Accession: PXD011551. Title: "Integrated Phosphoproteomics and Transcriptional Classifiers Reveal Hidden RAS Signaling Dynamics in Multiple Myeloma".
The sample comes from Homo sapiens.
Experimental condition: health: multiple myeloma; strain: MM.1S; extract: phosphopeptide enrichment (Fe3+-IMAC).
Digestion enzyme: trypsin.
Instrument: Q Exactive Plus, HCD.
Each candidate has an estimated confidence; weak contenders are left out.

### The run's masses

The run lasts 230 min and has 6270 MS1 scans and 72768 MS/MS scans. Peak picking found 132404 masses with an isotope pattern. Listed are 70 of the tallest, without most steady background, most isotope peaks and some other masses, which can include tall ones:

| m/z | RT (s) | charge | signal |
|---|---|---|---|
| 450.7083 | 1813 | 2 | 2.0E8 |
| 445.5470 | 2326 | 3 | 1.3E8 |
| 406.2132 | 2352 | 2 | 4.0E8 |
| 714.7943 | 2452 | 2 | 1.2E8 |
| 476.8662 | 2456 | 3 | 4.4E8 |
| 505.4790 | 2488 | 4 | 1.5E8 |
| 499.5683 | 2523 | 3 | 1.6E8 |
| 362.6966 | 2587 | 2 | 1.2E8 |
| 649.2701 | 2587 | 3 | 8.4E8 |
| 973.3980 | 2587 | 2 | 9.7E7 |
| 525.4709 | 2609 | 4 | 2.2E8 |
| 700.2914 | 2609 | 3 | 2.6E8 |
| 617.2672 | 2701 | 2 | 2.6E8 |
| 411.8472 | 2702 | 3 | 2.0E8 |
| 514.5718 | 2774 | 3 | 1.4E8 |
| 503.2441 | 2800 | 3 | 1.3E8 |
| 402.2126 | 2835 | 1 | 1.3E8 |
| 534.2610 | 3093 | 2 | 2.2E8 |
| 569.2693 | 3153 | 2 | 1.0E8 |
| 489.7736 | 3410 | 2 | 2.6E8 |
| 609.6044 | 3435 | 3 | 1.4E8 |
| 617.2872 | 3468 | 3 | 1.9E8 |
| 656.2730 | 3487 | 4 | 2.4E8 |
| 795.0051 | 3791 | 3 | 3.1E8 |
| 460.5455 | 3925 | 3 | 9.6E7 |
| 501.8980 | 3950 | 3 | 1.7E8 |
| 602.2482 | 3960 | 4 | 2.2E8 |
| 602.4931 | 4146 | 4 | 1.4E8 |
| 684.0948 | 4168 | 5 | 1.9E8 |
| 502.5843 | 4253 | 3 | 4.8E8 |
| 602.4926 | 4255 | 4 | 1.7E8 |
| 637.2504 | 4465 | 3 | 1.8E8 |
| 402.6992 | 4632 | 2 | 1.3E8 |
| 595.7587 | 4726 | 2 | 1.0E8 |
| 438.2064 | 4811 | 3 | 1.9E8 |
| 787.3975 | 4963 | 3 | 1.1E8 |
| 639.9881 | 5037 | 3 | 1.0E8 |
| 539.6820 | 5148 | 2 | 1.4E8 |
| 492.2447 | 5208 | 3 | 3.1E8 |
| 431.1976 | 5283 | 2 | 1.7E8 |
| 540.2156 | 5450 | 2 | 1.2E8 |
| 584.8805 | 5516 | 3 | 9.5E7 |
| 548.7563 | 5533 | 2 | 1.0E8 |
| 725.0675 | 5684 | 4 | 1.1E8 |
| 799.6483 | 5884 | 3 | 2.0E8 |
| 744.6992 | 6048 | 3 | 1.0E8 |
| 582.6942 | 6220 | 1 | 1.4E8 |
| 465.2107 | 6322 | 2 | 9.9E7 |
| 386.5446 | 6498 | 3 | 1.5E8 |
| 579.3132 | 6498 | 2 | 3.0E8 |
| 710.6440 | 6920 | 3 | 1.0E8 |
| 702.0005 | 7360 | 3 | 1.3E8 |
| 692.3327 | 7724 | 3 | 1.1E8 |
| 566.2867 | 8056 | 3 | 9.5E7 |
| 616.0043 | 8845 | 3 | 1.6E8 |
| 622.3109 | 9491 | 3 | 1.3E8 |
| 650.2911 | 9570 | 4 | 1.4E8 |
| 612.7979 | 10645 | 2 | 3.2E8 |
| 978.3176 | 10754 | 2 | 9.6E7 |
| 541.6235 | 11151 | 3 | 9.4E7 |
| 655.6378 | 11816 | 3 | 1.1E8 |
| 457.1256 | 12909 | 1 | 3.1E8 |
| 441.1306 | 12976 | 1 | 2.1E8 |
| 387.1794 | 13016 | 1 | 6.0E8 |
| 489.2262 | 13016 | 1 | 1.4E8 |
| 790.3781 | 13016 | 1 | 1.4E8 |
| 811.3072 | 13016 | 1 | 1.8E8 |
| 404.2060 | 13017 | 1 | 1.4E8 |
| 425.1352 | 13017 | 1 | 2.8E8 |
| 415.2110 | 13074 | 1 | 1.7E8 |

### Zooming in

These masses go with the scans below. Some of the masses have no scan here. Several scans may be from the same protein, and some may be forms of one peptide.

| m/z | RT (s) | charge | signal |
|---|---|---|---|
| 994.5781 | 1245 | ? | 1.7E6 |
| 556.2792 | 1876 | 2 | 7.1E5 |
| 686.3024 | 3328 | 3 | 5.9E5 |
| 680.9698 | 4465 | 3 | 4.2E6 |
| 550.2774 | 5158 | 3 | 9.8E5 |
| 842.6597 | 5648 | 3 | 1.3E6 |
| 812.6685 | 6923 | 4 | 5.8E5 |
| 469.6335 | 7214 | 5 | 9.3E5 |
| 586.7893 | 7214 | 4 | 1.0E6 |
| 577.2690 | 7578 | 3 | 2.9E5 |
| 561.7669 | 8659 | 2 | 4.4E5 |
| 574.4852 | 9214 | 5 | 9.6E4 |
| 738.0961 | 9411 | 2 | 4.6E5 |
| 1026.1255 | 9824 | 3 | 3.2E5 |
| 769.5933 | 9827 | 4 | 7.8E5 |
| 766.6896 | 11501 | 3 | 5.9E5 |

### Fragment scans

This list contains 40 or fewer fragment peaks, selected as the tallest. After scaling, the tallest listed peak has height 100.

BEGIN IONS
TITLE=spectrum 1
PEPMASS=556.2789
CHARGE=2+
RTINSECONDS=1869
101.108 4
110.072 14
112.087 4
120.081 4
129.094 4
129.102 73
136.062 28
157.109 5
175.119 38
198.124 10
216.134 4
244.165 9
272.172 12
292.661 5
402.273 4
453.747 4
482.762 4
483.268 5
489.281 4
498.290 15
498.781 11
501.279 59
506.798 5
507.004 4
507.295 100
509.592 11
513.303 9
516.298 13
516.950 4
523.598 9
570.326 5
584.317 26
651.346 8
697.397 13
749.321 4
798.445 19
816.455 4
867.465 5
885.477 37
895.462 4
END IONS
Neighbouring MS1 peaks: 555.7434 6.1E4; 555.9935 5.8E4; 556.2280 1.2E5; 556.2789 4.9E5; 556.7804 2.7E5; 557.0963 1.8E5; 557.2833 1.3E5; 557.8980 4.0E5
Top candidate: KSTLT[Phospho]PTQR (confidence 99%)
Identified fragments: 175.119 y1 | 501.279 y4 | 216.134 b2 | 157.109 y1-H2O | 483.268 y4-H2O | 584.317 y5-H3PO4 | 292.661 y5-H3PO4^2 | 697.397 y6-H3PO4 | 798.445 y7-H3PO4 | 885.477 y8-H3PO4 | 198.124 b2-H2O | 513.303 b5-H3PO4 | 101.108 a1 | 507.295 p-H3PO4^2 | 112.087 imm. R-NH3

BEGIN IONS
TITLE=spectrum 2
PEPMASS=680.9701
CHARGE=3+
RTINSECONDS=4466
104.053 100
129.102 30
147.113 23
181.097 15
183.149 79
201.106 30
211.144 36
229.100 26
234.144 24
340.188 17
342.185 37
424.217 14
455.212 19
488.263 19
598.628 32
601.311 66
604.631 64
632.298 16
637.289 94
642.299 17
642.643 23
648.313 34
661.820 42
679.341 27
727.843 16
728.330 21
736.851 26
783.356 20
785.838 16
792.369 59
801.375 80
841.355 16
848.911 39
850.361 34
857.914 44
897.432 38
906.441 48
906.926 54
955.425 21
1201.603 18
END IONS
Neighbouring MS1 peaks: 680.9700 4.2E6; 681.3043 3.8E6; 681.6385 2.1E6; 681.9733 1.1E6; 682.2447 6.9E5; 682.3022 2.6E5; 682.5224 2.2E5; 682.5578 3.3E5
Top candidate: MPIEDSS[Phospho]PEKGREEAASK (confidence 70%) / MPIEDS[Phospho]SPEKGREEAASK (confidence 25%)
The doubt is over which residue is modified.
Identified fragments (first sequence): 147.113 y1 | 234.144 y2 | 424.217 y8^2 | 488.263 y9^2 | 1201.603 y11 | 601.311 y11^2 | 728.330 y13^2 | 785.838 y14^2 | 850.361 y15^2 | 955.425 y17^2 | 637.289 y17^3 | 229.100 b2 | 342.185 b3 | 129.102 y1-H2O | 679.341 y13-H3PO4^2 | 736.851 y14-H3PO4^2 | 801.375 y15-H3PO4^2 | 841.355 y15-H2O^2 | 857.914 y16-H3PO4^2 | 906.441 y17-H3PO4^2 | 201.106 a2 | 648.313 p-H3PO4^3 | 183.149 internal PI-CO | 211.144 internal PI | 340.188 internal PIE | 455.212 internal PIED | 104.053 imm. M

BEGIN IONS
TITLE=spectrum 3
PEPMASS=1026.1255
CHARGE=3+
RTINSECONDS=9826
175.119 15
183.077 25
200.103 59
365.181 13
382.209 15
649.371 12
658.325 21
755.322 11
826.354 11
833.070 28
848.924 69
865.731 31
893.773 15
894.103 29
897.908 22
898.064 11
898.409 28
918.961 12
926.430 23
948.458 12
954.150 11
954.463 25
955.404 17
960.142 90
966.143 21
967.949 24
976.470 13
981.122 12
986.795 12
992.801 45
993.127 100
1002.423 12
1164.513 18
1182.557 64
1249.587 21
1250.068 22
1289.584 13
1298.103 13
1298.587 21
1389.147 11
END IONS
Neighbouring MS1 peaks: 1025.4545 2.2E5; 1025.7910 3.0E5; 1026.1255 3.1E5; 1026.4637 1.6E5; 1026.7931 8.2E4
Top candidate: AQLS[Phospho]PGIYDDTSARRT[Phospho]PVSYQNTMSR selected as M+2 (confidence 75%) / AQLS[Phospho]PGIYDDTS[Phospho]ARRTPVSYQNTMSR selected as M+2 (confidence 10%) / something unlisted (confidence 15%)
The doubt is over which residue is modified.
Identified fragments (first sequence): 175.119 y1 | 1182.557 y10 | 967.949 y16^2 | 1164.513 y19^2 | 200.103 b2 | 918.961 y16-H3PO4^2 | 976.470 y17-H3PO4^2 | 1289.584 y22-NH3^2 | 1389.147 y24-H3PO4^2 | 183.077 b2-NH3 | 382.209 b4-H3PO4 | 649.371 b7-H3PO4 | 897.908 b16-H3PO4^2 | 992.801 p-H3PO4^3 | 898.409 b16-H3PO4^2 13C | 993.127 p-H3PO4^3 13C

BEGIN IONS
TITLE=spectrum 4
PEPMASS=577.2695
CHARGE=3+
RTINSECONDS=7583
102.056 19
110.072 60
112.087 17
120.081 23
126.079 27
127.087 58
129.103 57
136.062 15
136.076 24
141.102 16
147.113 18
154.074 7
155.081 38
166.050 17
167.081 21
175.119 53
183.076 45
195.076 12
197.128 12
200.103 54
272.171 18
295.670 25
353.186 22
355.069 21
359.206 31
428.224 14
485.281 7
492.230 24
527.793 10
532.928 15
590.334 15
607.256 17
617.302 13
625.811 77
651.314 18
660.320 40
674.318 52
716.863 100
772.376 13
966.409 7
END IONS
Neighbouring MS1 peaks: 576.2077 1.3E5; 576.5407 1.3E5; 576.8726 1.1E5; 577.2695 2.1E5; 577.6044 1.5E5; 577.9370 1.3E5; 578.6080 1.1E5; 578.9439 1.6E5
Top candidate: AQLS[Phospho]PGIYDDTSARR (confidence 99%)
Identified fragments: 175.119 y1 | 590.334 y5 | 295.670 y5^2 | 353.186 y6^2 | 492.230 y8^2 | 625.811 y11^2 | 200.103 b2 | 617.302 y11-NH3^2 | 660.320 y12-H3PO4^2 | 716.863 y13-H3PO4^2 | 183.076 b2-NH3 | 127.087 internal PG-CO | 155.081 internal PG | 112.087 imm. R-NH3 | 136.076 imm. Y

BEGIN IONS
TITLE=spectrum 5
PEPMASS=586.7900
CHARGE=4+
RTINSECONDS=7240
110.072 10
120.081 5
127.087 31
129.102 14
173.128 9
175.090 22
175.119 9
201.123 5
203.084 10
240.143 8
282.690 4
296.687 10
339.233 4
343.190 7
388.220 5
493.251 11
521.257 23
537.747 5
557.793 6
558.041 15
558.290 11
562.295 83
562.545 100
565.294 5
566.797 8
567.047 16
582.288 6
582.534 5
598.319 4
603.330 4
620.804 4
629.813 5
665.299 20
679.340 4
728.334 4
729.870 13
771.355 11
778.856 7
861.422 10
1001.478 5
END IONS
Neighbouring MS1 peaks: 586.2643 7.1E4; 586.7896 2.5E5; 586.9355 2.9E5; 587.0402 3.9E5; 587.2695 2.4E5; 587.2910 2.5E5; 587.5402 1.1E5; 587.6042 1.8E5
Top candidate: RRPS[Phospho]LLSEFHPGSDRPQER (confidence 90%)
Identified fragments: 175.119 y1 | 343.190 y5^2 | 521.257 y9^2 | 771.355 y13^2 | 240.143 b4-H3PO4^2 | 296.687 b5-H3PO4^2 | 1001.478 b8-H2O | 603.330 b10-H3PO4^2 | 562.295 p-H3PO4^4 | 582.288 p-H2O^4 | 582.534 p-NH3^4 | 110.072 imm. H | 120.081 imm. F | 562.545 p-H3PO4^4 13C

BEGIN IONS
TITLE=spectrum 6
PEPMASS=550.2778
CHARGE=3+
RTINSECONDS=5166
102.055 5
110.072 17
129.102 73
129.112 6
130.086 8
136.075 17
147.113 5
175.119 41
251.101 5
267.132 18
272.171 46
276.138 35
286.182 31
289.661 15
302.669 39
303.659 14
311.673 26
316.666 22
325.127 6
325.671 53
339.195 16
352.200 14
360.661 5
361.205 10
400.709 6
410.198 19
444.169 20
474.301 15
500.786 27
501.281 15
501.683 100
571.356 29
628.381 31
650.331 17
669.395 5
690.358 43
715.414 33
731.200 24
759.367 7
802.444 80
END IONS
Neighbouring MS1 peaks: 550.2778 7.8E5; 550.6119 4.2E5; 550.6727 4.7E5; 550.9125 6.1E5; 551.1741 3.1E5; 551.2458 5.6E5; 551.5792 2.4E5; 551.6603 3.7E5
Top candidate: SRHTS[Phospho]VVSSGPSVLR (confidence 45%) / S[Phospho]RHTSVVSSGPSVLR (confidence 35%) / SRHT[Phospho]SVVSSGPSVLR (confidence 15%)
The doubt is over which residue is modified.
Identified fragments (first sequence): 175.119 y1 | 474.301 y4 | 571.356 y5 | 286.182 y5^2 | 628.381 y6 | 715.414 y7 | 802.444 y8 | 500.786 y10^2 | 325.127 b5^2 | 276.138 b5-H3PO4^2 | 650.331 b6-H3PO4 | 325.671 b6-H3PO4^2 | 110.072 imm. H

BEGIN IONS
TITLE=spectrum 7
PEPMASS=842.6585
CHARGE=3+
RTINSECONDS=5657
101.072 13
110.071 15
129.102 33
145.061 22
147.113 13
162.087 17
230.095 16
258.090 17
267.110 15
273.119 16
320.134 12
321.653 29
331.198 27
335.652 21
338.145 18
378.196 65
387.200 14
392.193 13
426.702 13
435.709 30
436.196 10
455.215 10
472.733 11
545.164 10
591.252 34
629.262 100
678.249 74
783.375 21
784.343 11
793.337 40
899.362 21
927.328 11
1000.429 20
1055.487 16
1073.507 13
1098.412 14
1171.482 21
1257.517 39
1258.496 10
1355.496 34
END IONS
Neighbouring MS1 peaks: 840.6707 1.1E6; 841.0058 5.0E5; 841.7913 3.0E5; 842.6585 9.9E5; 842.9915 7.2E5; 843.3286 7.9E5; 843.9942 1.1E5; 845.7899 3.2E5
Top candidate: HEAPSS[Phospho]PISGQPC[Carbamidomethyl]GDDQNAS[Phospho]PSK (confidence 70%) / HEAPS[Phospho]SPISGQPC[Carbamidomethyl]GDDQNAS[Phospho]PSK (confidence 20%)
The doubt is over which residue is modified.
Identified fragments (first sequence): 147.113 y1 | 331.198 y3 | 1098.412 y10 | 1355.496 y12 | 678.249 y12^2 | 267.110 b2 | 338.145 b3 | 899.362 b8 | 1171.482 b11 | 129.102 y1-H2O | 1000.429 y10-H3PO4 | 1257.517 y12-H3PO4 | 629.262 y12-H3PO4^2 | 320.134 b3-H2O | 591.252 b6-H3PO4 | 1073.507 b11-H3PO4 | 145.061 internal SG | 230.095 internal PC[Carbamidomethyl]-CO | 258.090 internal PC[Carbamidomethyl] | 273.119 internal SGQ | 545.164 internal PC[Carbamidomethyl]GDD | 101.072 imm. Q | 110.071 imm. H

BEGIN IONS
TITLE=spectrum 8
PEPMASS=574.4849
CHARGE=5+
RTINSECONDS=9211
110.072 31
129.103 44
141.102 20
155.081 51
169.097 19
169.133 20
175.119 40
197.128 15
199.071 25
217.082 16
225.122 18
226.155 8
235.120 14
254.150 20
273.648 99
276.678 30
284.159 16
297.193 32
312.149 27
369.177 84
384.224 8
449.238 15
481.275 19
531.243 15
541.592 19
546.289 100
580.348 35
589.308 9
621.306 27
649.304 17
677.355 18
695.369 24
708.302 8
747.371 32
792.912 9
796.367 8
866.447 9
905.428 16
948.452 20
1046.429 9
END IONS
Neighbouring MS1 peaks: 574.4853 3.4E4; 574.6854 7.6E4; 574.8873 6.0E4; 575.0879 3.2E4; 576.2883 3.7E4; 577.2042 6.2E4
Top candidate: ESIPAKSPVPGVDPVVSHS[Phospho]PFDPHHR (confidence 60%) / ESIPAKSPVPGVDPVVS[Phospho]HSPFDPHHR (confidence 30%)
The doubt is over which residue is modified.
Identified fragments (first sequence): 175.119 y1 | 449.238 y3 | 225.122 y3^2 | 546.289 y4 | 273.648 y4^2 | 905.428 y7 | 796.367 y13^2 | 531.243 y13^3 | 217.082 b2 | 747.371 y13-H3PO4^2 | 199.071 b2-H2O | 695.369 b7-H2O | 141.102 internal PA-CO | 155.081 internal PG | 169.097 internal PA | 169.133 internal PV-CO | 197.128 internal PV | 235.120 internal PH | 254.150 internal VPG | 284.159 internal SPV | 297.193 internal PAK | 369.177 internal PGVD | 384.224 internal PAKS | 481.275 internal PAKSP | 580.348 internal PAKSPV | 110.072 imm. H

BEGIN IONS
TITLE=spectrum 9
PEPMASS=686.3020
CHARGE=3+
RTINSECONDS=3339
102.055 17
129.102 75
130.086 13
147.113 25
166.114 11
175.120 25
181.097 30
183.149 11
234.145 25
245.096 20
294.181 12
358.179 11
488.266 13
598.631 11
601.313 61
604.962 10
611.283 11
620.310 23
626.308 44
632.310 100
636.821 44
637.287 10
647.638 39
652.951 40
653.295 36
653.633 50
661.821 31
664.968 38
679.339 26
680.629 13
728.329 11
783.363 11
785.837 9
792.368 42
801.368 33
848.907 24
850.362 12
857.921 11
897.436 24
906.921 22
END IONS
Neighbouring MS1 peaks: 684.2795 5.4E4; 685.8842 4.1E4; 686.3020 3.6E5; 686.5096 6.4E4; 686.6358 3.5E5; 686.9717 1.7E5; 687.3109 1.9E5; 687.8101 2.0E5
Top candidate: M[Oxidation]PIEDSS[Phospho]PEKGREEAASK (confidence 70%) / M[Oxidation]PIEDS[Phospho]SPEKGREEAASK (confidence 30%)
The doubt is over which residue is modified.
Identified fragments (first sequence): 147.113 y1 | 234.145 y2 | 488.266 y9^2 | 601.313 y11^2 | 728.329 y13^2 | 785.837 y14^2 | 850.362 y15^2 | 637.287 y17^3 | 245.096 b2 | 358.179 b3 | 129.102 y1-H2O | 130.086 y1-NH3 | 679.339 y13-H3PO4^2 | 801.368 y15-H3PO4^2 | 857.921 y16-H3PO4^2 | 181.097 b2-CH4SO | 294.181 b3-CH4SO | 664.968 p-CH4SO^3 | 680.629 p-NH3^3 | 102.055 imm. E

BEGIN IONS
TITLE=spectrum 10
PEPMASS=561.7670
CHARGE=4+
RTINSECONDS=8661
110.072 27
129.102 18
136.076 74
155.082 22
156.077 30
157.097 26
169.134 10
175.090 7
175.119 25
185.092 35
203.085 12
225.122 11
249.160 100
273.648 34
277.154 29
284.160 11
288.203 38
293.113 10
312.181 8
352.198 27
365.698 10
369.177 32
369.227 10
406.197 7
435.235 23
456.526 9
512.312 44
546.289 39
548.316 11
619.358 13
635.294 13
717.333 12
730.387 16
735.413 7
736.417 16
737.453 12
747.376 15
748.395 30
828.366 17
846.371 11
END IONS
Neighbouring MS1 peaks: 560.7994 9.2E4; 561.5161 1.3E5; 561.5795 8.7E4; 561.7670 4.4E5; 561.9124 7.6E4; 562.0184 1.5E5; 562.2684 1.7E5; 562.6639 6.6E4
Top candidate: SPVPGVDPVVSHS[Phospho]PFDPHHR selected as M+1 (confidence 65%) / SPVPGVDPVVS[Phospho]HSPFDPHHR selected as M+1 (confidence 25%)
The doubt is over which residue is modified.
Identified fragments (first sequence): 175.119 y1 | 312.181 y2 | 225.122 y3^2 | 546.289 y4 | 273.648 y4^2 | 185.092 b2 | 284.160 b3 | 747.376 y13-H3PO4^2 | 157.097 a2 | 369.177 internal PGVD | 110.072 imm. H

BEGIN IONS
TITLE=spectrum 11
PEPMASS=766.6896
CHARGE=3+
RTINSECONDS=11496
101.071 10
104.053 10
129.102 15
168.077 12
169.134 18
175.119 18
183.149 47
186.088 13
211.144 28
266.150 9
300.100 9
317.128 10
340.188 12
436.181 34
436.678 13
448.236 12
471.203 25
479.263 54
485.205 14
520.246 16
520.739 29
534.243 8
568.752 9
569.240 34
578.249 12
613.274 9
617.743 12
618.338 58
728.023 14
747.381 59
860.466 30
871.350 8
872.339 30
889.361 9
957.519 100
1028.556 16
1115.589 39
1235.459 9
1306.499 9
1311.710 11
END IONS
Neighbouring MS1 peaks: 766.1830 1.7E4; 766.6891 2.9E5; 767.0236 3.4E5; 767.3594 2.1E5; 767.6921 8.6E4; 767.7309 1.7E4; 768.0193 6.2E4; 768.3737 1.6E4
Top candidate: QGMSMRES[Phospho]PVSAPLEGLIC[Carbamidomethyl]R (confidence 80%) / QGMS[Phospho]MRESPVSAPLEGLIC[Carbamidomethyl]R (confidence 15%)
The doubt is over which residue is modified.
Identified fragments (first sequence): 175.119 y1 | 168.077 y2^2 | 448.236 y3 | 618.338 y5 | 747.381 y6 | 860.466 y7 | 957.519 y8 | 479.263 y8^2 | 1028.556 y9 | 1115.589 y10 | 1311.710 y12 | 186.088 b2 | 317.128 b3 | 300.100 b3-NH3 | 889.361 b8-H3PO4 | 101.071 a1 | 183.149 internal PL-CO | 211.144 internal PL | 340.188 internal PLE | 104.053 imm. M

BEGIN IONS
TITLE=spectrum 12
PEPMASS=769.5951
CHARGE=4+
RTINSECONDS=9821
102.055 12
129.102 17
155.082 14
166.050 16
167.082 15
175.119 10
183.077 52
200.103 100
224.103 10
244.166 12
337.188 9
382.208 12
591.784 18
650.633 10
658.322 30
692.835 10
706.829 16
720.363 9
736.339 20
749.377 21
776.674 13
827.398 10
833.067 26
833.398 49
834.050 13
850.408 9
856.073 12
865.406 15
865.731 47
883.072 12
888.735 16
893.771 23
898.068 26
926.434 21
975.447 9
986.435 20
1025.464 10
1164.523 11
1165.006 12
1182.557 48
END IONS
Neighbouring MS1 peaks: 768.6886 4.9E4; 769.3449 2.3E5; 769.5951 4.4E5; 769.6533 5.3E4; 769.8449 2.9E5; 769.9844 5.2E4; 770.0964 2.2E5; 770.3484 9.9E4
Top candidate: AQLS[Phospho]PGIYDDTS[Phospho]ARRTPVSYQNTMSR selected as M+1 (confidence 45%) / AQLS[Phospho]PGIYDDT[Phospho]SARRTPVSYQNTMSR selected as M+1 (confidence 20%) / AQLS[Phospho]PGIYDDTSARRT[Phospho]PVSYQNTMSR selected as M+1 (confidence 20%) / something unlisted (confidence 15%)
The doubt is over which residue is modified.
Identified fragments (first sequence): 175.119 y1 | 736.339 y6 | 986.435 y8 | 1182.557 y10 | 591.784 y10^2 | 720.363 y12^2 | 1025.464 y17^2 | 776.674 y19^3 | 865.731 y22^3 | 200.103 b2 | 183.077 b2-NH3 | 382.208 b4-H3PO4 | 155.082 internal PG

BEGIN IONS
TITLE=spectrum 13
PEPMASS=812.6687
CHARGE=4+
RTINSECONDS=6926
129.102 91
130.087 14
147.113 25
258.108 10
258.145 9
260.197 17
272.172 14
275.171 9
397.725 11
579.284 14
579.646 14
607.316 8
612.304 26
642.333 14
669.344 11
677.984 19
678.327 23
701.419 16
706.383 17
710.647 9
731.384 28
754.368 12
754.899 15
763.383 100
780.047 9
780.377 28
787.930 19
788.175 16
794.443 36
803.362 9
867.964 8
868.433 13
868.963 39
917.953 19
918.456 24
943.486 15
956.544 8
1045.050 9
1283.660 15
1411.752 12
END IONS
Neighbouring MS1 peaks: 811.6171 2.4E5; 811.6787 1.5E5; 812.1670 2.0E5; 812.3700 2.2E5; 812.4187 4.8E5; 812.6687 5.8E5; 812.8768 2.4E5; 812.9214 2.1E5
Top candidate: KKQQQLEEEAAKPPEPEKPVS[Phospho]PPPVEQK selected as M+2 (confidence 90%)
Identified fragments: 147.113 y1 | 275.171 y2 | 794.443 y7 | 397.725 y7^2 | 579.284 y10^2 | 917.953 y16^2 | 612.304 y16^3 | 129.102 b2^2 | 1283.660 b11 | 642.333 b11^2 | 1411.752 b12 | 706.383 b12^2 | 1045.050 b18^2 | 130.087 y1-NH3 | 258.145 y2-NH3 | 868.963 y16-H3PO4^2 | 258.108 internal EQ | 918.456 y16^2 13C

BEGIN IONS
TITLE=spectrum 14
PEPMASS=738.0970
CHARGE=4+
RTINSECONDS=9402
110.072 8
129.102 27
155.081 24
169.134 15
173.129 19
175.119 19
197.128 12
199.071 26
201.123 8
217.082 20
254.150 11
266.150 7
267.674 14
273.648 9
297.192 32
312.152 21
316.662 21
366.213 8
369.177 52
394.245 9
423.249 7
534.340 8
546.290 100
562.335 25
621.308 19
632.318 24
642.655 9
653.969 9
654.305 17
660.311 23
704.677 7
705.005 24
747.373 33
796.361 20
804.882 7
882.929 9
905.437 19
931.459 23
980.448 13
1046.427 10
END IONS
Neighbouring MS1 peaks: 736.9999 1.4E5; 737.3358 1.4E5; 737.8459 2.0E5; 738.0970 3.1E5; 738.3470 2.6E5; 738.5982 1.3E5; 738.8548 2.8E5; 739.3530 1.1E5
Top candidate: ESIPAKS[Phospho]PVPGVDPVVSHS[Phospho]PFDPHHR selected as M+1 (confidence 70%) / ESIPAKS[Phospho]PVPGVDPVVS[Phospho]HSPFDPHHR selected as M+1 (confidence 20%) / something unlisted (confidence 10%)
The doubt is over which residue is modified.
Identified fragments (first sequence): 175.119 y1 | 546.290 y4 | 273.648 y4^2 | 905.437 y7 | 796.361 y13^2 | 980.448 y17^2 | 653.969 y17^3 | 217.082 b2 | 747.373 y13-H3PO4^2 | 804.882 y14-H3PO4^2 | 882.929 y16-H3PO4^2 | 931.459 y17-H3PO4^2 | 199.071 b2-H2O | 312.152 b3-H2O | 155.081 internal PG | 169.134 internal PV-CO | 173.129 internal SI-CO | 197.128 internal PV | 201.123 internal SI | 254.150 internal VPG | 297.192 internal PAK | 369.177 internal PGVD | 660.311 internal PAKS[Phospho]PV | 110.072 imm. H | 654.305 y17^3 13C

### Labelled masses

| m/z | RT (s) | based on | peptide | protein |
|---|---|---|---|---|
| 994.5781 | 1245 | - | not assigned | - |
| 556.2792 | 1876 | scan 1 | KSTLT[Phospho]PTQR | NCOR1 |
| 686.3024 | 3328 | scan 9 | M[Oxidation]PIEDSS[Phospho]PEKGREEAASK (site uncertain) | NCOR1 |
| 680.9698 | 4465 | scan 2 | MPIEDSS[Phospho]PEKGREEAASK (site uncertain) | NCOR1 |
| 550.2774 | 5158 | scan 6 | SRHTS[Phospho]VVSSGPSVLR (site uncertain) | NCOR1 |
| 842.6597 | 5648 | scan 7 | HEAPSS[Phospho]PISGQPC[Carbamidomethyl]GDDQNAS[Phospho]PSK (site uncertain) | NCOR1 |
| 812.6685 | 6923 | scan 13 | KKQQQLEEEAAKPPEPEKPVS[Phospho]PPPVEQK selected as M+2 | NCOR1 |
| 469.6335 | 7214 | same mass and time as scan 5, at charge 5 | RRPS[Phospho]LLSEFHPGSDRPQER | NCOR1 |
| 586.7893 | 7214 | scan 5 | RRPS[Phospho]LLSEFHPGSDRPQER | NCOR1 |
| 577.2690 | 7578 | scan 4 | AQLS[Phospho]PGIYDDTSARR | NCOR1 |
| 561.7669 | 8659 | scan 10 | SPVPGVDPVVSHS[Phospho]PFDPHHR selected as M+1 (site uncertain) | NCOR1 |
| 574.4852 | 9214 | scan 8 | ESIPAKSPVPGVDPVVSHS[Phospho]PFDPHHR (site uncertain) | NCOR1 |
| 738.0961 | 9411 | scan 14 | ESIPAKS[Phospho]PVPGVDPVVSHS[Phospho]PFDPHHR selected as M+1 (site uncertain) | NCOR1 |
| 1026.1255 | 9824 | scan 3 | AQLS[Phospho]PGIYDDTSARRT[Phospho]PVSYQNTMSR selected as M+2 (site uncertain) | NCOR1 |
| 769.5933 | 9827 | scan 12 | AQLS[Phospho]PGIYDDTS[Phospho]ARRTPVSYQNTMSR selected as M+1 (site uncertain) | NCOR1 |
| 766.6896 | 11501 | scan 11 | QGMSMRES[Phospho]PVSAPLEGLIC[Carbamidomethyl]R (site uncertain) | NCOR1 |

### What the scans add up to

- Scans 1, 2, 3, 4, 5, 6, 7, 8, 9, 10, 11, 12, 13 and 14: 11 peptides of Nuclear receptor corepressor 1 (NCOR1, O75376). These scans cover residues 67-85, 153-175, 204-231, 1190-1207, 1256-1275, 1446-1460, 1469-1494 and 1518-1552 of its 2440 residues.